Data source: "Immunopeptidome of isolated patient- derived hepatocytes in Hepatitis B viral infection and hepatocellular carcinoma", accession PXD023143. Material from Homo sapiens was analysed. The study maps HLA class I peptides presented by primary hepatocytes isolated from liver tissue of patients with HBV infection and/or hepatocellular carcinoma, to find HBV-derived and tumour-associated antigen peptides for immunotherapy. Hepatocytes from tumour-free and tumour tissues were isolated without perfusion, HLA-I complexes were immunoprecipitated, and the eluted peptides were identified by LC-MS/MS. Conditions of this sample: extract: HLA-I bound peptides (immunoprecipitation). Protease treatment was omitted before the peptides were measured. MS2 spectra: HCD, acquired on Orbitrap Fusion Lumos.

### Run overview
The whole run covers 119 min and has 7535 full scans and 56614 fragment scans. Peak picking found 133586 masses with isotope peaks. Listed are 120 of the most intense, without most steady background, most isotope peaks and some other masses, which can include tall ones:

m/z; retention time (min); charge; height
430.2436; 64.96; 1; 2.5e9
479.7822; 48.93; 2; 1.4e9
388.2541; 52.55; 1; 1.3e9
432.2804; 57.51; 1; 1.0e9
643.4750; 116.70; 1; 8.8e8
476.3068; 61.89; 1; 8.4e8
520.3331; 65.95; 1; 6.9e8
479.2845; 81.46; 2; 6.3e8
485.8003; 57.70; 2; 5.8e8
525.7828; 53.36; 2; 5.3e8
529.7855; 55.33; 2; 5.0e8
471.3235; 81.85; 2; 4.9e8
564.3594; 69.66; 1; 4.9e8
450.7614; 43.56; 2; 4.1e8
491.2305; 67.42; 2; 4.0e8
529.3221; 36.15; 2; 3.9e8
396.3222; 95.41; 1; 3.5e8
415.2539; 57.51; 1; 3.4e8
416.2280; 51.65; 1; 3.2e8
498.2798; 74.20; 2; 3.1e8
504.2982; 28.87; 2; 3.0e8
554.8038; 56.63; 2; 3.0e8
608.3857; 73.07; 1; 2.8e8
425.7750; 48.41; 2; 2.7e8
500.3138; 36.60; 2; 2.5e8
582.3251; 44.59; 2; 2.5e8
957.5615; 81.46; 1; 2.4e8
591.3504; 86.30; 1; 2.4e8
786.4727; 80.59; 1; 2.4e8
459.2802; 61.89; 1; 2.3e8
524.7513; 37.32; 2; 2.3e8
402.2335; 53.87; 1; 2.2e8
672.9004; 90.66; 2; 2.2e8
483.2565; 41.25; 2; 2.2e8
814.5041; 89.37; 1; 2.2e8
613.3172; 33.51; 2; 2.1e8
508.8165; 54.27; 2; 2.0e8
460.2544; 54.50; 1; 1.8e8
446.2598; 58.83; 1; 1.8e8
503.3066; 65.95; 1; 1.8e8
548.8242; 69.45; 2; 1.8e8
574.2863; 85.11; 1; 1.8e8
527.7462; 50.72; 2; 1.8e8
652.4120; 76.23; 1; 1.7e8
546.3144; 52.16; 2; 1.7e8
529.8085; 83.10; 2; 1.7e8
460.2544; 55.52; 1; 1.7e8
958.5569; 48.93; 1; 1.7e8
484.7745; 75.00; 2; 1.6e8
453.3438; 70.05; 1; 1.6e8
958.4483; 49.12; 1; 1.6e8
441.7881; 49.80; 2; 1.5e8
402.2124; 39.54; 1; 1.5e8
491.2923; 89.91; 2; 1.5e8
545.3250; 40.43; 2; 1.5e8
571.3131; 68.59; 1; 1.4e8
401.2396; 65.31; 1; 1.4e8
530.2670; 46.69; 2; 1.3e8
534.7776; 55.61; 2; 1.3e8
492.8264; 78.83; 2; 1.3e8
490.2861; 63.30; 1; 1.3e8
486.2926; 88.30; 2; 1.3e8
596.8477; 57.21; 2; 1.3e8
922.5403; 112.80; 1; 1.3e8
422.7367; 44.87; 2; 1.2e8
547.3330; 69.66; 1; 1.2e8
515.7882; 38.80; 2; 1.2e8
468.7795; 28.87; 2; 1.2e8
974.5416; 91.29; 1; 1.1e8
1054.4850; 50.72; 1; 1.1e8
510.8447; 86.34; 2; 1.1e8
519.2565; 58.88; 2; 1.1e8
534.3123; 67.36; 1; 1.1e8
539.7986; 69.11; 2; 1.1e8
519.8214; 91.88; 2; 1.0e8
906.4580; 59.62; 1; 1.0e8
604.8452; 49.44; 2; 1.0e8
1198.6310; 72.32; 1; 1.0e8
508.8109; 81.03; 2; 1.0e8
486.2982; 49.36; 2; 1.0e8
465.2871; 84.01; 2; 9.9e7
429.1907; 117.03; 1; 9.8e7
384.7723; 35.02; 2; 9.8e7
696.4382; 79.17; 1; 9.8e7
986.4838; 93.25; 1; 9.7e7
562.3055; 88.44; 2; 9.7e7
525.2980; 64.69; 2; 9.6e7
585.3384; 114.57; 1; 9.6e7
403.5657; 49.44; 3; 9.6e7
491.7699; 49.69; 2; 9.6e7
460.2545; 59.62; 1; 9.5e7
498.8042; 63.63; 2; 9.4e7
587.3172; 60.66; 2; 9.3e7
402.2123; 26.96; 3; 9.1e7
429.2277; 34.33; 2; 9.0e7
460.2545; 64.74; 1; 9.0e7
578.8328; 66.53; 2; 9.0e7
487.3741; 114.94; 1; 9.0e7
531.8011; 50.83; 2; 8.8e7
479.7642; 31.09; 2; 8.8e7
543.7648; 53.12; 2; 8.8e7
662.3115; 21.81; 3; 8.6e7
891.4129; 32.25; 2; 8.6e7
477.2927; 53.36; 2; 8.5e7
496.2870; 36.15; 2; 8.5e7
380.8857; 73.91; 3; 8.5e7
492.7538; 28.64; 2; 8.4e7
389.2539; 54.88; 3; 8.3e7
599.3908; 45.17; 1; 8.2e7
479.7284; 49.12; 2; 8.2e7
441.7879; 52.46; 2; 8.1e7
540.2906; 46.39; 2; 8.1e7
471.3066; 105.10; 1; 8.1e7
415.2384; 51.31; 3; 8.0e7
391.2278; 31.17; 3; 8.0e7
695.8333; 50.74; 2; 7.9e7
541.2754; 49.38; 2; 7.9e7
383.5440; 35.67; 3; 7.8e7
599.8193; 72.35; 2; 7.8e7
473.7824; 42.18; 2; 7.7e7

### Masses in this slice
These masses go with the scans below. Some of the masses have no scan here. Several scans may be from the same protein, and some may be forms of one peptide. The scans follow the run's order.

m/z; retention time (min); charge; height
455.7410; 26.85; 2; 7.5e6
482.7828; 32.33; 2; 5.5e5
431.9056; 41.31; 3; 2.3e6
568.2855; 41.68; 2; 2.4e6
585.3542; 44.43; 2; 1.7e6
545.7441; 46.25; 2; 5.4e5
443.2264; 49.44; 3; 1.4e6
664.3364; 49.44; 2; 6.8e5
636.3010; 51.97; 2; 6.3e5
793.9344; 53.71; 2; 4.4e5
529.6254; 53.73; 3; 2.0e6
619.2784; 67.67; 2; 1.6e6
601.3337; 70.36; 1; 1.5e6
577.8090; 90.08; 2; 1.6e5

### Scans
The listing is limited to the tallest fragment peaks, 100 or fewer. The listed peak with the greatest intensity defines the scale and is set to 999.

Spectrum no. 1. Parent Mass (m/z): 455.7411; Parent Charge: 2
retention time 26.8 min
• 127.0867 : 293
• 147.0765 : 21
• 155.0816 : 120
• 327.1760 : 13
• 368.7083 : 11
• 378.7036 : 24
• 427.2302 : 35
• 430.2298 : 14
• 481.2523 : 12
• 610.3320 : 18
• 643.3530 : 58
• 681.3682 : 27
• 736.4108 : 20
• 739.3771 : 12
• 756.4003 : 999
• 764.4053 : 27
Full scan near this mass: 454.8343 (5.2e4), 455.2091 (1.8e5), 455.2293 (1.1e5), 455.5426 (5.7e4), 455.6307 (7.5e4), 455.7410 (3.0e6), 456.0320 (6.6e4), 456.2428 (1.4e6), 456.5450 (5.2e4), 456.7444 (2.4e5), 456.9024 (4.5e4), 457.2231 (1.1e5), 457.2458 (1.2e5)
Identified fragments:
- y7, 756.4003
- a2, 127.0867
- b2, 155.0816
- y8++, 427.2302
- b8, 764.4053
- y7++, 378.7036
- y1, 147.0765
- a8, 736.4108
- b6, 610.3320
- y7-NH3, 739.3771
Plausible peptides:
  GPRGEIGPQ | medium, 75%
  GPDQPLRQ | very low, 10%
More than one sequence is compatible with the scan.
Source protein: Collagen alpha-2(IX) chain (COL9A2, Q14055), if the peptide is right

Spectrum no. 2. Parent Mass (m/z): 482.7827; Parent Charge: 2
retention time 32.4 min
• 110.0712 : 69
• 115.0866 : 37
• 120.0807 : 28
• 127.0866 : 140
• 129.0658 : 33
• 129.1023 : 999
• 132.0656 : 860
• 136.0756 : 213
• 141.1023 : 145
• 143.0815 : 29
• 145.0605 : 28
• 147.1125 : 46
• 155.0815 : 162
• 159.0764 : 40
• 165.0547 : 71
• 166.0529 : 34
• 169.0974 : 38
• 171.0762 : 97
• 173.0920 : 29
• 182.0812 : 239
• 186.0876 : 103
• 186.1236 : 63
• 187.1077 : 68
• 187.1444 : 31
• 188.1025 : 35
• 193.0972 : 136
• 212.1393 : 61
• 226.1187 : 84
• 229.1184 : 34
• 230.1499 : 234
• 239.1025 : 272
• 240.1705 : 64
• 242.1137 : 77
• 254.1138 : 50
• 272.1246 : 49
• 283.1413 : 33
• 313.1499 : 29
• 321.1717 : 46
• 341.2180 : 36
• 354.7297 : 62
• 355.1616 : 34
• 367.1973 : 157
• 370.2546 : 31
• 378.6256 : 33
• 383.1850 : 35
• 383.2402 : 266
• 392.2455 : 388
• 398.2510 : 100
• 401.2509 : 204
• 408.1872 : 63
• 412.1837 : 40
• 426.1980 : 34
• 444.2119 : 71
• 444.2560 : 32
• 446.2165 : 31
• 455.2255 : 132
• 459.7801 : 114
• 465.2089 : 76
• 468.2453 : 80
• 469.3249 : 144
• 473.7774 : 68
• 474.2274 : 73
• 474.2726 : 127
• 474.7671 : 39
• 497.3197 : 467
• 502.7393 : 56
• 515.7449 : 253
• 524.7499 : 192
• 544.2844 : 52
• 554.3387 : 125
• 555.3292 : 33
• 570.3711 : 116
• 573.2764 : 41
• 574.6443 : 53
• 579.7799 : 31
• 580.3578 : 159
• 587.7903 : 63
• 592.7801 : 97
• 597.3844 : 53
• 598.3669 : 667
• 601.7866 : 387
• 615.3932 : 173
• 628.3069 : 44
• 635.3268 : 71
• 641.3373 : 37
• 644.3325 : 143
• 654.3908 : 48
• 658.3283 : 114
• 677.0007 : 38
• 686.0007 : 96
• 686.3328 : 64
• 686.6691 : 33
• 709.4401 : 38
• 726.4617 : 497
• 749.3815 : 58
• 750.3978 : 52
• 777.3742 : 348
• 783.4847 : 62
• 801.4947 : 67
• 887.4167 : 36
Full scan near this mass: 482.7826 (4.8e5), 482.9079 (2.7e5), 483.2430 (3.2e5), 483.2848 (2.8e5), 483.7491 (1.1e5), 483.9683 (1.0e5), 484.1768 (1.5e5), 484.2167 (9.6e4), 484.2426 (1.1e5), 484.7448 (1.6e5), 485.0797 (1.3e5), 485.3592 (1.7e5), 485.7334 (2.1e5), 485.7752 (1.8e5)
Identified fragments:
- b5, 598.3669
- b6, 726.4617
- b4, 497.3197
- b7++, 392.2455
- y2, 239.1025
- b7-H2O++, 383.2402
- y1, 182.0812
- imm(Y), 136.0756
- b5-H2O, 580.3578
- y3, 367.1973
- a4, 469.3249
- parent-NH3++, 474.2726
- a5, 570.3711
- b3, 398.2510
- y4, 468.2453
- parent-H2O++, 473.7774
- b7, 783.4847
- b6-H2O++, 354.7297
- b6-NH3, 709.4401
- QLV internal, 341.2180
- a3, 370.2546
Plausible peptides:
  RQLVTKGY | high, 99%
Source protein: Sentrin-specific protease 5 (SENP5, Q96HI0)

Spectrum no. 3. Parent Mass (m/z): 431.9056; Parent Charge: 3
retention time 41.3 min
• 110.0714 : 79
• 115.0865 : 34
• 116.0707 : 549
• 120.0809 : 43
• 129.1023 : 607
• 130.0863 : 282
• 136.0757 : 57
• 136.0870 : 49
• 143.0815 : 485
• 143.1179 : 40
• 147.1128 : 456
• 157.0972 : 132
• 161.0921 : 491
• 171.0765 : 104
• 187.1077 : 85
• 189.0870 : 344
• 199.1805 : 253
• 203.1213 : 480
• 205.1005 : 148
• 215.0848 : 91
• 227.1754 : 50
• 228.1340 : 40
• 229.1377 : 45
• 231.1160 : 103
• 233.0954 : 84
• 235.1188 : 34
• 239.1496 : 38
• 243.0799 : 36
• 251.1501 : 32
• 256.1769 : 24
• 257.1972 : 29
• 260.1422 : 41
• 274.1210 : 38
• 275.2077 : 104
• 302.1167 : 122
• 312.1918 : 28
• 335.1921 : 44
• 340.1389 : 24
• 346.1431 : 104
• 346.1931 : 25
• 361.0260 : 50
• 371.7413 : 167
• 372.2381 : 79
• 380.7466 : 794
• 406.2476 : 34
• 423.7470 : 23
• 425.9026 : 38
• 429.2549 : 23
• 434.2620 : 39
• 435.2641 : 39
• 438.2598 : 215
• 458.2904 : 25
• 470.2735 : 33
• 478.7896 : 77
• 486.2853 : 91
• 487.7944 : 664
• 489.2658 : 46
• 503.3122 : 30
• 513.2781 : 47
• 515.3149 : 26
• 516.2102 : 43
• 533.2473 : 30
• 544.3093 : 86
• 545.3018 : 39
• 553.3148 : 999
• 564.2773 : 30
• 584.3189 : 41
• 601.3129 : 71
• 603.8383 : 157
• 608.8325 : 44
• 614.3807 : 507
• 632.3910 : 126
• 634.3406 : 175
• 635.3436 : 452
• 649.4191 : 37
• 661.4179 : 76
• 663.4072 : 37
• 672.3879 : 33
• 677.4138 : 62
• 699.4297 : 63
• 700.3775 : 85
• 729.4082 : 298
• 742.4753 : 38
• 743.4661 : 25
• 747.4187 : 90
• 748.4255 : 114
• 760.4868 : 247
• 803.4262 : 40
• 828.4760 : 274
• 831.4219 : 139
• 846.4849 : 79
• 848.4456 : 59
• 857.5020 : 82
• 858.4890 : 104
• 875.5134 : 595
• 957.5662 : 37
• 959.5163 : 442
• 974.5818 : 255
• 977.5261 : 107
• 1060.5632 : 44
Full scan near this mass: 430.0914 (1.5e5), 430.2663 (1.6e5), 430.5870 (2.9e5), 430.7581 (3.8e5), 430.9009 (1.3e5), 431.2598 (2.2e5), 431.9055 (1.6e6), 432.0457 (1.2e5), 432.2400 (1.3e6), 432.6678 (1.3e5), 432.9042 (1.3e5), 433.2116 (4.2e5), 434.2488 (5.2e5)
Identified fragments:
- y9++, 553.3148
- y6++, 380.7466
- y8++, 487.7944
- y1-H2O, 129.1023
- y7, 875.5134
- a2, 161.0921
- MV-CO internal, 203.1213
- y1, 147.1128
- b2, 189.0870
- y1-NH3, 130.0863
- y8, 974.5818
- y6, 760.4868
- y7++, 438.2598
- y10++, 603.8383
- TM-CO internal, 205.1005
- b3-H2O, 302.1167
- y2, 275.2077
- y7-NH3, 858.4890
- b2-H2O, 171.0765
- MVD internal, 346.1431
- MV internal, 231.1160
- TM-H2O internal, 215.0848
- VRVM internal, 486.2853
- y9-H2O++, 544.3093
- TM internal, 233.0954
- y7-H2O, 857.5020
- y8-H2O++, 478.7896
- y5, 661.4179
- b5-H2O, 516.2102
- MK internal, 260.1422
- parent-H2O+++, 425.9026
- y3, 406.2476
- VDVR internal, 470.2735
- y2-H2O, 257.1972
- RVMK internal, 515.3149
- y6-NH3, 743.4661
- VR internal, 256.1769
- y7-H2O++, 429.2549
Plausible peptides:
  STMVDVRVMKK | high, 99%
Source protein: Transcriptional regulator ATRX (ATRX, P46100)

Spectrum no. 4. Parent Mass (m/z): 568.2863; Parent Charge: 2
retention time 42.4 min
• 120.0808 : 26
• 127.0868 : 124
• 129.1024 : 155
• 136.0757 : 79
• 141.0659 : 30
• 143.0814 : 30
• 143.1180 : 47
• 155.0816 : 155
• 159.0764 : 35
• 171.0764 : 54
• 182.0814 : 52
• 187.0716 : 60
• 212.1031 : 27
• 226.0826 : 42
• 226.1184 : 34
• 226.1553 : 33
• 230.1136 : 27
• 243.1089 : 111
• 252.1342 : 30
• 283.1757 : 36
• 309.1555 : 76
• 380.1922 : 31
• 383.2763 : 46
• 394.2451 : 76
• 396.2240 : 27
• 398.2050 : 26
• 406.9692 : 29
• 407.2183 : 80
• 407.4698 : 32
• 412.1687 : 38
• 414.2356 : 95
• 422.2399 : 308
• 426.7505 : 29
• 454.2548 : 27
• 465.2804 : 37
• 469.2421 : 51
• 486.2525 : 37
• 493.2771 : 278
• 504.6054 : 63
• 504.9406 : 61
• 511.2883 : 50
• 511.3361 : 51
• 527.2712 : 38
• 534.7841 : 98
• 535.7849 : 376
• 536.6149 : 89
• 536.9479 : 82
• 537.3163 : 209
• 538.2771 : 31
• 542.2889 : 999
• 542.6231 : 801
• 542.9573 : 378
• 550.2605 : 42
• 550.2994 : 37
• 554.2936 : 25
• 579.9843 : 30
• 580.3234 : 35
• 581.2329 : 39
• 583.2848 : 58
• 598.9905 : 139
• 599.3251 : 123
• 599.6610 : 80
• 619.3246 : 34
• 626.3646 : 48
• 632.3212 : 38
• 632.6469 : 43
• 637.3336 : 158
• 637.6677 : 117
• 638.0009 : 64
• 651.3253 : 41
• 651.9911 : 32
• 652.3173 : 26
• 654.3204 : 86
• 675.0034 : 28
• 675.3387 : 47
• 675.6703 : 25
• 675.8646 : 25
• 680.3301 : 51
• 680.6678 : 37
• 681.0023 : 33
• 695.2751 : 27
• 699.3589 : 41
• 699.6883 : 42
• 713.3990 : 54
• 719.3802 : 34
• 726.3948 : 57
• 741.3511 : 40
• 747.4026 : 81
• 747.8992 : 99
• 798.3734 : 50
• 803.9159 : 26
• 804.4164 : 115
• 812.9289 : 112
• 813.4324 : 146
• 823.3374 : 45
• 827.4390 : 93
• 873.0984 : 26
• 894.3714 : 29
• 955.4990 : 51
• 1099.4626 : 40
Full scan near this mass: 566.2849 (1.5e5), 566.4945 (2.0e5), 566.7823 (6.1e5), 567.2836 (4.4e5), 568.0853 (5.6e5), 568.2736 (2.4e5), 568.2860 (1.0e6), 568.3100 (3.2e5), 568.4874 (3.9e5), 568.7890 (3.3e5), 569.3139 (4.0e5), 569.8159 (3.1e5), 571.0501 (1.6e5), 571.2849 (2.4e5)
Identified fragments: none
Plausible peptides: no confident match

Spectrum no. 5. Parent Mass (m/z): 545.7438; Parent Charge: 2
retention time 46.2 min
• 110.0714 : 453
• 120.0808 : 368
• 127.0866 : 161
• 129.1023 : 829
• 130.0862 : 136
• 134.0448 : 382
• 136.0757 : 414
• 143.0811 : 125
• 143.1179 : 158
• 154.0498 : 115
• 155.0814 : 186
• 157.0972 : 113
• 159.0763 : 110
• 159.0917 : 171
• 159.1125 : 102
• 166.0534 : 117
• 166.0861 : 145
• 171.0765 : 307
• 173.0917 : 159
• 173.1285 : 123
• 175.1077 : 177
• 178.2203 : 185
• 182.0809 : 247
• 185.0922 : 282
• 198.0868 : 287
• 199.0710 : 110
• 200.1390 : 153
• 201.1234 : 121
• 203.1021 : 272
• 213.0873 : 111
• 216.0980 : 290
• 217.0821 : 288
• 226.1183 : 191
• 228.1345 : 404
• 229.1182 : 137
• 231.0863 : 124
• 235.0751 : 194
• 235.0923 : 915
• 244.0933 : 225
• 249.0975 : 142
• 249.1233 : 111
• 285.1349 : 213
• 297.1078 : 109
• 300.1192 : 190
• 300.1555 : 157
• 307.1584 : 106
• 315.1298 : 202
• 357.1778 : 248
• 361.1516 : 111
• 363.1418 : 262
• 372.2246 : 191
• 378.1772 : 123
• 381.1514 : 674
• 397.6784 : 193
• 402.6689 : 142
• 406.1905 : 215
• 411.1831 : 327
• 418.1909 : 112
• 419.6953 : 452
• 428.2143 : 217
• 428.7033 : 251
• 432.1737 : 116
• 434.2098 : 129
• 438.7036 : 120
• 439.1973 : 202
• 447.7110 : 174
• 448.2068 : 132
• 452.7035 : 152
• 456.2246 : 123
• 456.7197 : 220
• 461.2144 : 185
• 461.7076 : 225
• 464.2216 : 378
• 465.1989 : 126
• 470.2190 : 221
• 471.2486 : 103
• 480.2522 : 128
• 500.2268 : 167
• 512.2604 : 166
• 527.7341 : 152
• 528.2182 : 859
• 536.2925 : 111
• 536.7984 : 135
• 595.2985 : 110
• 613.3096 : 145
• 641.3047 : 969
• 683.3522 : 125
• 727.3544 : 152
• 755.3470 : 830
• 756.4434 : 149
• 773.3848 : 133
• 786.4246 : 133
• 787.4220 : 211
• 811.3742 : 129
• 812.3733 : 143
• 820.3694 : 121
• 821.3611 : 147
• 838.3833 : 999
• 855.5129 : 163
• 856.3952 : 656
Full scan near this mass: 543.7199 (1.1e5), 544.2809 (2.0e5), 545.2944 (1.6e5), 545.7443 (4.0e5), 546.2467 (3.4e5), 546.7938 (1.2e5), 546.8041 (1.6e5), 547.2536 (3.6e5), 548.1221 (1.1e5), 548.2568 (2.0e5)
Identified fragments:
- b7-H2O, 838.3833
- b5, 641.3047
- y2, 235.0923
- b4, 528.2182
- b6, 755.3470
- b3, 381.1514
- b7, 856.3952
- imm(H), 110.0714
- b7-H2O++, 419.6953
- y1, 134.0448
- imm(F), 120.0808
- a2, 216.0980
- y2-H2O, 217.0821
- b3-H2O, 363.1418
- b7++, 428.7033
- b2, 244.0933
- b8-H2O++, 470.2190
- a4, 500.2268
- HFLN internal, 512.2604
- a6, 727.3544
- a5, 613.3096
- b6++, 378.1772
- y4-H2O, 432.1737
Plausible peptides:
  NEHFLNTTD | high, 99%
Source protein: Isocitrate dehydrogenase [NADP], mitochondrial (IDH2, P48735)

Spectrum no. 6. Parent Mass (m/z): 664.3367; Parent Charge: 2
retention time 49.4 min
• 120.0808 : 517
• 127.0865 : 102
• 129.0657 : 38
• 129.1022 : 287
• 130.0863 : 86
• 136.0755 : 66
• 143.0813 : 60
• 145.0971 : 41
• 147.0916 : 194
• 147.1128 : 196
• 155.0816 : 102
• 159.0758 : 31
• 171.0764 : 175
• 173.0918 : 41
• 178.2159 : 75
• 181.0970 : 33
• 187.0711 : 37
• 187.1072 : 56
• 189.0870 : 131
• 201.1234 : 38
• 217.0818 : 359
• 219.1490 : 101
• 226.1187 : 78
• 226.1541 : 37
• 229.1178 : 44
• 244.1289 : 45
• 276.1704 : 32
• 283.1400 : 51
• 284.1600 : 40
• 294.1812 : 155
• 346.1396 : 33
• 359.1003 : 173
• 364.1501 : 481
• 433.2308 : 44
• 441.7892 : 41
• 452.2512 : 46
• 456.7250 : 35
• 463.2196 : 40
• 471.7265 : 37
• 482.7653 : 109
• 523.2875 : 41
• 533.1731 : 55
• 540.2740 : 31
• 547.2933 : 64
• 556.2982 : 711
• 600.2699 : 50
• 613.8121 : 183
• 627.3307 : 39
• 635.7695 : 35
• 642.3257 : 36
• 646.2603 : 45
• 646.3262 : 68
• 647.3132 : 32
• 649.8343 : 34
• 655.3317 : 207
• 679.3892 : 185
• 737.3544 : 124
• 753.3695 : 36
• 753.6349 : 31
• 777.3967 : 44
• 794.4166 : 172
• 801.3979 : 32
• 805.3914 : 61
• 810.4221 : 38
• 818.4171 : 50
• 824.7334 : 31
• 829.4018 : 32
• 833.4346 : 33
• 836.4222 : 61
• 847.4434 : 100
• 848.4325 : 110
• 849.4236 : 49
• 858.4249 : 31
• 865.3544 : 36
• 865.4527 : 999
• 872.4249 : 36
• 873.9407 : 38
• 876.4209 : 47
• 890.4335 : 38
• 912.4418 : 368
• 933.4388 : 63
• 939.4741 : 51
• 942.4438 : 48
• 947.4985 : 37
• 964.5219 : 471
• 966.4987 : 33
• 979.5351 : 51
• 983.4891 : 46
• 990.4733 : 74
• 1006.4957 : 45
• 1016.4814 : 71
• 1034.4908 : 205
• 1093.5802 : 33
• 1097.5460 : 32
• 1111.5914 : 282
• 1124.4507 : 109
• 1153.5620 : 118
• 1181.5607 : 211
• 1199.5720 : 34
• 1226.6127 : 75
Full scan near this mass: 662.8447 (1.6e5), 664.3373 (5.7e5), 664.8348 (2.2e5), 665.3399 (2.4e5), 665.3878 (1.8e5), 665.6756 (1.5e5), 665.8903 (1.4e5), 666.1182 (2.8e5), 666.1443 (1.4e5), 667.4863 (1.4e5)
Identified fragments:
- y8, 865.4527
- y10++, 556.2982
- imm(F), 120.0808
- b3, 364.1501
- y9, 964.5219
- b2, 217.0818
- y1-H2O, 129.1022
- y10, 1111.5914
- b11, 1181.5607
- parent-H2O++, 655.3317
- b10, 1034.4908
- y1, 147.1128
- y6, 679.3892
- y11++, 613.8121
- y7, 794.4166
- y2, 294.1812
- a2, 189.0870
- a11, 1153.5620
- y8-NH3, 848.4325
- y9++, 482.7653
- y8-H2O, 847.4434
- y1-NH3, 130.0863
- y11, 1226.6127
- b10-H2O, 1016.4814
- y10-H2O++, 547.2933
- b9, 933.4388
- b7, 805.3914
- b8, 876.4209
- y4, 452.2512
- a10, 1006.4957
- y7-NH3, 777.3967
- y8++, 433.2308
- y5, 523.2875
- b4, 463.2196
- AG internal, 129.0657
- y9-NH3, 947.4985
- AD internal, 187.0711
- y10-H2O, 1093.5802
- b3-H2O, 346.1396
- y2-H2O, 276.1704
- GT internal, 159.0758
Plausible peptides:
  TDFVADRAGTFK | high, 99%
Source protein: Isocitrate dehydrogenase [NADP], mitochondrial (IDH2, P48735)

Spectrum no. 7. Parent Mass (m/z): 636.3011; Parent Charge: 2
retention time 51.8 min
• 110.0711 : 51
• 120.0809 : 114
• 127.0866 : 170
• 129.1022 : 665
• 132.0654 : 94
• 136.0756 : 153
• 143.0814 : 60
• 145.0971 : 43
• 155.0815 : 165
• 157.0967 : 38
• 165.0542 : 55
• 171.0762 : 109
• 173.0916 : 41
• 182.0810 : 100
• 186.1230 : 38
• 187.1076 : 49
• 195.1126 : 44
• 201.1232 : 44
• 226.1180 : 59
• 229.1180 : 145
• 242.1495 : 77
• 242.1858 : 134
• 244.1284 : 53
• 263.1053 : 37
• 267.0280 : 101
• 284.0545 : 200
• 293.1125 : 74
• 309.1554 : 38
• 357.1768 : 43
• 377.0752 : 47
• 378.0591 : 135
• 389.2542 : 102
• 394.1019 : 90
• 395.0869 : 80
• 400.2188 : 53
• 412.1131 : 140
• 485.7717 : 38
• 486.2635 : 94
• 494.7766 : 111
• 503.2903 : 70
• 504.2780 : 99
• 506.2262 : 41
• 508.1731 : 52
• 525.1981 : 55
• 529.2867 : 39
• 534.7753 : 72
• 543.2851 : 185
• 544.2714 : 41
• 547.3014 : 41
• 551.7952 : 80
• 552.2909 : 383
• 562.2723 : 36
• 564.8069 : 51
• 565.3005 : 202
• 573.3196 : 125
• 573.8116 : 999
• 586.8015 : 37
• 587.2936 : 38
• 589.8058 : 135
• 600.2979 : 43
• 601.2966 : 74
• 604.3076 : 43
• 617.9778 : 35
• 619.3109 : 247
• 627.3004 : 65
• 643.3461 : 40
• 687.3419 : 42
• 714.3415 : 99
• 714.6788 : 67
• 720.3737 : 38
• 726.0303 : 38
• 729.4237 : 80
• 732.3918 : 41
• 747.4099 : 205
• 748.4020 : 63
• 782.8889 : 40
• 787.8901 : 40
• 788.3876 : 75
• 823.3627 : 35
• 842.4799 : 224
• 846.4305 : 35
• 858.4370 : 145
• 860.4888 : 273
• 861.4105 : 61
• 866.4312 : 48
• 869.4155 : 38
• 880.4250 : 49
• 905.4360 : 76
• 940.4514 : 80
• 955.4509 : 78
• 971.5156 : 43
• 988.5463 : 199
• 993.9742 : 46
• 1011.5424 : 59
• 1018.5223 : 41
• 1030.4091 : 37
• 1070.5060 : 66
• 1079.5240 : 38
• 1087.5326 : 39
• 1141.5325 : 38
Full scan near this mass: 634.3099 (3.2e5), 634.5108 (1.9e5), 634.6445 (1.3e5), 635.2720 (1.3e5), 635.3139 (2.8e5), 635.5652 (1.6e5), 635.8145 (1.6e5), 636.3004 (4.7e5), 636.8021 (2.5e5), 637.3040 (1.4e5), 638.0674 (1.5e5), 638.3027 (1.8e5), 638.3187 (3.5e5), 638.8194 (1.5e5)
Identified fragments: none
Plausible peptides: no confident match

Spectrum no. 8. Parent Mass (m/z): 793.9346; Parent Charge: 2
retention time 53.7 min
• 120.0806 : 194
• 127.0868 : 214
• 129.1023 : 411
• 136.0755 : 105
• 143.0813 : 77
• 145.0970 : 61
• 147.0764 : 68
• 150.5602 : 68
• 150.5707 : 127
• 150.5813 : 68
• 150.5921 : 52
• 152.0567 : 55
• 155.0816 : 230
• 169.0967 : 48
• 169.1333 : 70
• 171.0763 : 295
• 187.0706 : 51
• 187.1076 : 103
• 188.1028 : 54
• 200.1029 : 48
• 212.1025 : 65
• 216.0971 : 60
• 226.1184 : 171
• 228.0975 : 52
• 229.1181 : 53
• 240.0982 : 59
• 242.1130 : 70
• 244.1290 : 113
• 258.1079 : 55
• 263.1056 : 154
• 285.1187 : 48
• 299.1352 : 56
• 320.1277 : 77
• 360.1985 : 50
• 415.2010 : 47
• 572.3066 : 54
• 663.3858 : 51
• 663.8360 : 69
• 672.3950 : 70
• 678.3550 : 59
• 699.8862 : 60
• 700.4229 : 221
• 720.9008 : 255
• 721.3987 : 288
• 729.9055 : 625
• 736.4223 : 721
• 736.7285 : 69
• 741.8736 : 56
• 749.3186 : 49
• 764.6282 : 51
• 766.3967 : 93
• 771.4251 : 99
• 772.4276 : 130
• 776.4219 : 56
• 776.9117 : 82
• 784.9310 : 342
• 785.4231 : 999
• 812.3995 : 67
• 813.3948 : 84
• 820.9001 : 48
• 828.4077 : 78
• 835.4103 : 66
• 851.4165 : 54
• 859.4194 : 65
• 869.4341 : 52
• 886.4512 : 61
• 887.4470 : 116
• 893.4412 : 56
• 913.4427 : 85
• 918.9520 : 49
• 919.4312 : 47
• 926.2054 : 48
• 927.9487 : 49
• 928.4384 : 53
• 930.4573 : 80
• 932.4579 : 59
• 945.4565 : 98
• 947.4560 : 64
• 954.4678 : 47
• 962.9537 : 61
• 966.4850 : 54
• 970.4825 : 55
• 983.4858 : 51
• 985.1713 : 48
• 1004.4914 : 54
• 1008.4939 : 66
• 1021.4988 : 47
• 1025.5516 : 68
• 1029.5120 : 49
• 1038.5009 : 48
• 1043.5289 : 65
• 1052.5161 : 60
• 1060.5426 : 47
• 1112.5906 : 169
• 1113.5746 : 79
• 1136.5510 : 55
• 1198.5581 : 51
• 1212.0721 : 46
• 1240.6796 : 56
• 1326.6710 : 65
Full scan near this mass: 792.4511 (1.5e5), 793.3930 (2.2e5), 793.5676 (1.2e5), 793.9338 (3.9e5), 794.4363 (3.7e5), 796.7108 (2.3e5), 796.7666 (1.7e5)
Identified fragments:
- parent-NH3++, 785.4231
- y13++, 736.4223
- parent-H2O++, 784.9310
- b13++ M+1, 721.3987
- b13++, 720.9008
- y6, 700.4229
- y10-NH3, 1112.5906
- b7, 772.4276
- b8, 887.4470
- y1, 147.0764
- y11-NH3, 1240.6796
- b8-H2O, 869.4341
- y3, 360.1985
Plausible peptides:
  DTIKSNLDRALGRQ | fairly high, 90%
Source protein: Isocitrate dehydrogenase [NADP], mitochondrial (IDH2, P48735)

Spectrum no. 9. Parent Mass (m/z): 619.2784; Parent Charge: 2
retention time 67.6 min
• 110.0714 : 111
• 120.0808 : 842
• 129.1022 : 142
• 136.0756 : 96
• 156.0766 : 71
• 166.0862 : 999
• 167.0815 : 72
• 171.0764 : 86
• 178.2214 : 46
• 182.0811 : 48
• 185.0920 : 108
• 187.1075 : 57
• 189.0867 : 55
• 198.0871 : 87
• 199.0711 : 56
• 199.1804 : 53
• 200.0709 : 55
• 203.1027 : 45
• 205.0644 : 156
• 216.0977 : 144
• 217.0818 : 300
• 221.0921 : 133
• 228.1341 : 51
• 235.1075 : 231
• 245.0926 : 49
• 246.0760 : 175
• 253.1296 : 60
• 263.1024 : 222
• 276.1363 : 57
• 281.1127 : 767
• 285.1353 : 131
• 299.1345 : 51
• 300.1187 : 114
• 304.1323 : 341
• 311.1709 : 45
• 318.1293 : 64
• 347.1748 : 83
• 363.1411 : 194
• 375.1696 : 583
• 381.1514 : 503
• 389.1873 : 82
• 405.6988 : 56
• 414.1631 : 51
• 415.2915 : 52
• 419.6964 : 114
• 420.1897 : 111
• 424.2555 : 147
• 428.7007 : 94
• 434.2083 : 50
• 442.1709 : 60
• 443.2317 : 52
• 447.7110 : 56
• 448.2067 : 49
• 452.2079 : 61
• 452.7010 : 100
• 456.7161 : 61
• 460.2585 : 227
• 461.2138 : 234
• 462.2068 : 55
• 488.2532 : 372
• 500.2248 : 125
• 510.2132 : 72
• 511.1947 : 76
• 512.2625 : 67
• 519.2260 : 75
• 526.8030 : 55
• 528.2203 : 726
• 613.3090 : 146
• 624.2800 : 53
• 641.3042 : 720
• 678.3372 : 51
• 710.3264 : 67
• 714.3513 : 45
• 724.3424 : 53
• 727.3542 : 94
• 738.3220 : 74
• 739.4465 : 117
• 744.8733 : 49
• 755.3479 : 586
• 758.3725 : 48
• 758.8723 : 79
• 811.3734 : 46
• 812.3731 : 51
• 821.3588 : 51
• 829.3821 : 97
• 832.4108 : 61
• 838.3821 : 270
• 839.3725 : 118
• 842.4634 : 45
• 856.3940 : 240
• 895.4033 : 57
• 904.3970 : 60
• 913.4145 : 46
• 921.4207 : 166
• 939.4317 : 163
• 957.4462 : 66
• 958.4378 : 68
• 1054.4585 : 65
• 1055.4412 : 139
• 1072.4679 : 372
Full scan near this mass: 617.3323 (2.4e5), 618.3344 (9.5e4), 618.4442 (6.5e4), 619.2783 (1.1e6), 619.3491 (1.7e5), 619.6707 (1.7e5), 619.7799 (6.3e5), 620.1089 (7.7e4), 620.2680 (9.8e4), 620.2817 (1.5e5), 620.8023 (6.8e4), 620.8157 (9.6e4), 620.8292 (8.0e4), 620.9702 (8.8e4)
Against scan 5, the neutral mass is about 147.07 Da heavier. Recurring here: that scan's b3, b4, b5, b6, b7 and b7++. Shifted by that mass: scan 5's y1 to 281.1127 (y2 here).
Identified fragments:
- y1, 166.0862
- imm(F), 120.0808
- y2, 281.1127
- b4, 528.2203
- b5, 641.3042
- b6, 755.3479
- b3, 381.1514
- b9, 1072.4679
- TD internal, 217.0818
- b7-H2O, 838.3821
- b7, 856.3940
- y2-H2O, 263.1024
- b3-H2O, 363.1411
- b8-H2O, 939.4317
- a5, 613.3090
- a2, 216.0977
- b9-NH3, 1055.4412
- HF internal, 285.1353
- a4, 500.2248
- b7-NH3, 839.3725
- TTD-H2O internal, 300.1187
- b7-H2O++, 419.6964
- imm(H), 110.0714
- b7-NH3++, 420.1897
- TT-H2O internal, 185.0920
- b7++, 428.7007
- a6, 727.3542
- b4-NH3, 511.1947
- b6-NH3, 738.3220
- b4-H2O, 510.2132
- HFLN internal, 512.2625
- b8, 957.4462
- b9-H2O, 1054.4585
- TTD internal, 318.1293
- TD-H2O internal, 199.0711
- TD-CO internal, 189.0867
- b5-NH3, 624.2800
- LN internal, 228.1341
- TT internal, 203.1027
Plausible peptides:
  NEHFLNTTDF | high, 99%
Source protein: Isocitrate dehydrogenase [NADP], mitochondrial (IDH2, P48735)

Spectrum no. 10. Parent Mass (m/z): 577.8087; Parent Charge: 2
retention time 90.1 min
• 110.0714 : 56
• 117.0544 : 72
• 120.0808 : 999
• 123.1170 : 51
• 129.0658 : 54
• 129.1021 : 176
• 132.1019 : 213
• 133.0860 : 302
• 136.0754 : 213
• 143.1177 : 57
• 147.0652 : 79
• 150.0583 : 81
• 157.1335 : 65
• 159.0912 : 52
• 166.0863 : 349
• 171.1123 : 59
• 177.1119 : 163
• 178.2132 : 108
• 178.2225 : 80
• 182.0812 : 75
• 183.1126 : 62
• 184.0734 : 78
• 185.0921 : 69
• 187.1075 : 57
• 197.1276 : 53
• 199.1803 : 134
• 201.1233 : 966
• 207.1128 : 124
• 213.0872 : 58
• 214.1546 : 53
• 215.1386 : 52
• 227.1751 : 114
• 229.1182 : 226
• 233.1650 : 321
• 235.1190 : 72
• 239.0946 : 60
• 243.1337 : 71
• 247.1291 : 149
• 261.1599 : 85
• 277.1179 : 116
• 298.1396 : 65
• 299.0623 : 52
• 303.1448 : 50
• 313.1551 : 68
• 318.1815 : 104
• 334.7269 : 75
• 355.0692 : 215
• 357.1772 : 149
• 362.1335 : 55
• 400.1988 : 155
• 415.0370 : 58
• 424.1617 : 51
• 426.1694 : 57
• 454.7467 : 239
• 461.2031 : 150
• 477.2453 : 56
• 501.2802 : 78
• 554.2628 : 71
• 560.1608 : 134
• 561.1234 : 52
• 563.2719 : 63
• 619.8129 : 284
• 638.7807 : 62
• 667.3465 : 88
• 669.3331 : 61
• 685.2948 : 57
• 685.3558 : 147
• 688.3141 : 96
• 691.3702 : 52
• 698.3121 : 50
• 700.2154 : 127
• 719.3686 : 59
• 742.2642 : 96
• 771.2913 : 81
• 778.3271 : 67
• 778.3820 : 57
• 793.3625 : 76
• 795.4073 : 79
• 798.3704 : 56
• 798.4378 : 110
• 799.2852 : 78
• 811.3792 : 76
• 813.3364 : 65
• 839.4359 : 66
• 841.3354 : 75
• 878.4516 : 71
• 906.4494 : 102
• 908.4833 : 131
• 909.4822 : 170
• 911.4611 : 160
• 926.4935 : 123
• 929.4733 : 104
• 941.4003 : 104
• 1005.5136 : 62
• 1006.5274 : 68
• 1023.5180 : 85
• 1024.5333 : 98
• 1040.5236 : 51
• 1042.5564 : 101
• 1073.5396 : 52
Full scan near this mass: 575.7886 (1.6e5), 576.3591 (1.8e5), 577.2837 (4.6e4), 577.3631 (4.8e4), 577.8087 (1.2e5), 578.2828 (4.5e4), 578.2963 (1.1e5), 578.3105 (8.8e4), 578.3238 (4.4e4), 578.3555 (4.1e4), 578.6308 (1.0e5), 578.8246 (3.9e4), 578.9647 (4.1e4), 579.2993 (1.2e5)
Identified fragments:
- imm(F), 120.0808
- a2, 201.1233
- b7++, 454.7467
- b2, 229.1182
- imm(Y), 136.0754
- y1, 132.1019
- b3, 357.1772
- y2, 247.1291
- y5, 685.3558
- b7, 908.4833
- y7, 926.4935
- y6, 798.4378
- y5-H2O, 667.3465
- b8, 1023.5180
- KYFD internal, 554.2628
- b8-H2O, 1005.5136
- YFD internal, 426.1694
Plausible peptides:
  DIQLKYFDL | fairly high, 95%
Source protein: Isocitrate dehydrogenase [NADP], mitochondrial (IDH2, P48735)

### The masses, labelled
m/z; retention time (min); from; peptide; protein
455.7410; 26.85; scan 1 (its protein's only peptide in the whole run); GPRGEIGPQ (uncertain); COL9A2, if the peptide is right (rests on one peptide)
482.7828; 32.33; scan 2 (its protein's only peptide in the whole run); RQLVTKGY; SENP5 (rests on one peptide)
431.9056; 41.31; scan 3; STMVDVRVMKK; ATRX
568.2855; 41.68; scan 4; unassigned; -
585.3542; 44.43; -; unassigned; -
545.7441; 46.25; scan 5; NEHFLNTTD; IDH2
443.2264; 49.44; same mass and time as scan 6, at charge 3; TDFVADRAGTFK; IDH2
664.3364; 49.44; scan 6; TDFVADRAGTFK; IDH2
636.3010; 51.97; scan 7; unassigned; -
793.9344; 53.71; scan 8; DTIKSNLDRALGRQ; IDH2
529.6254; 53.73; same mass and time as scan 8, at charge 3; DTIKSNLDRALGRQ; IDH2
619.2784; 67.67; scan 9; NEHFLNTTDF; IDH2
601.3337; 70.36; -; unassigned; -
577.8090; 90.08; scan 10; DIQLKYFDL; IDH2

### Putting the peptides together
- Scans 5, 6, 8, 9 and 10: 5 peptides of Isocitrate dehydrogenase [NADP], mitochondrial (IDH2, P48735). These scans cover residues 76-84, 182-193, 428-437 and 439-452 of its 452 residues.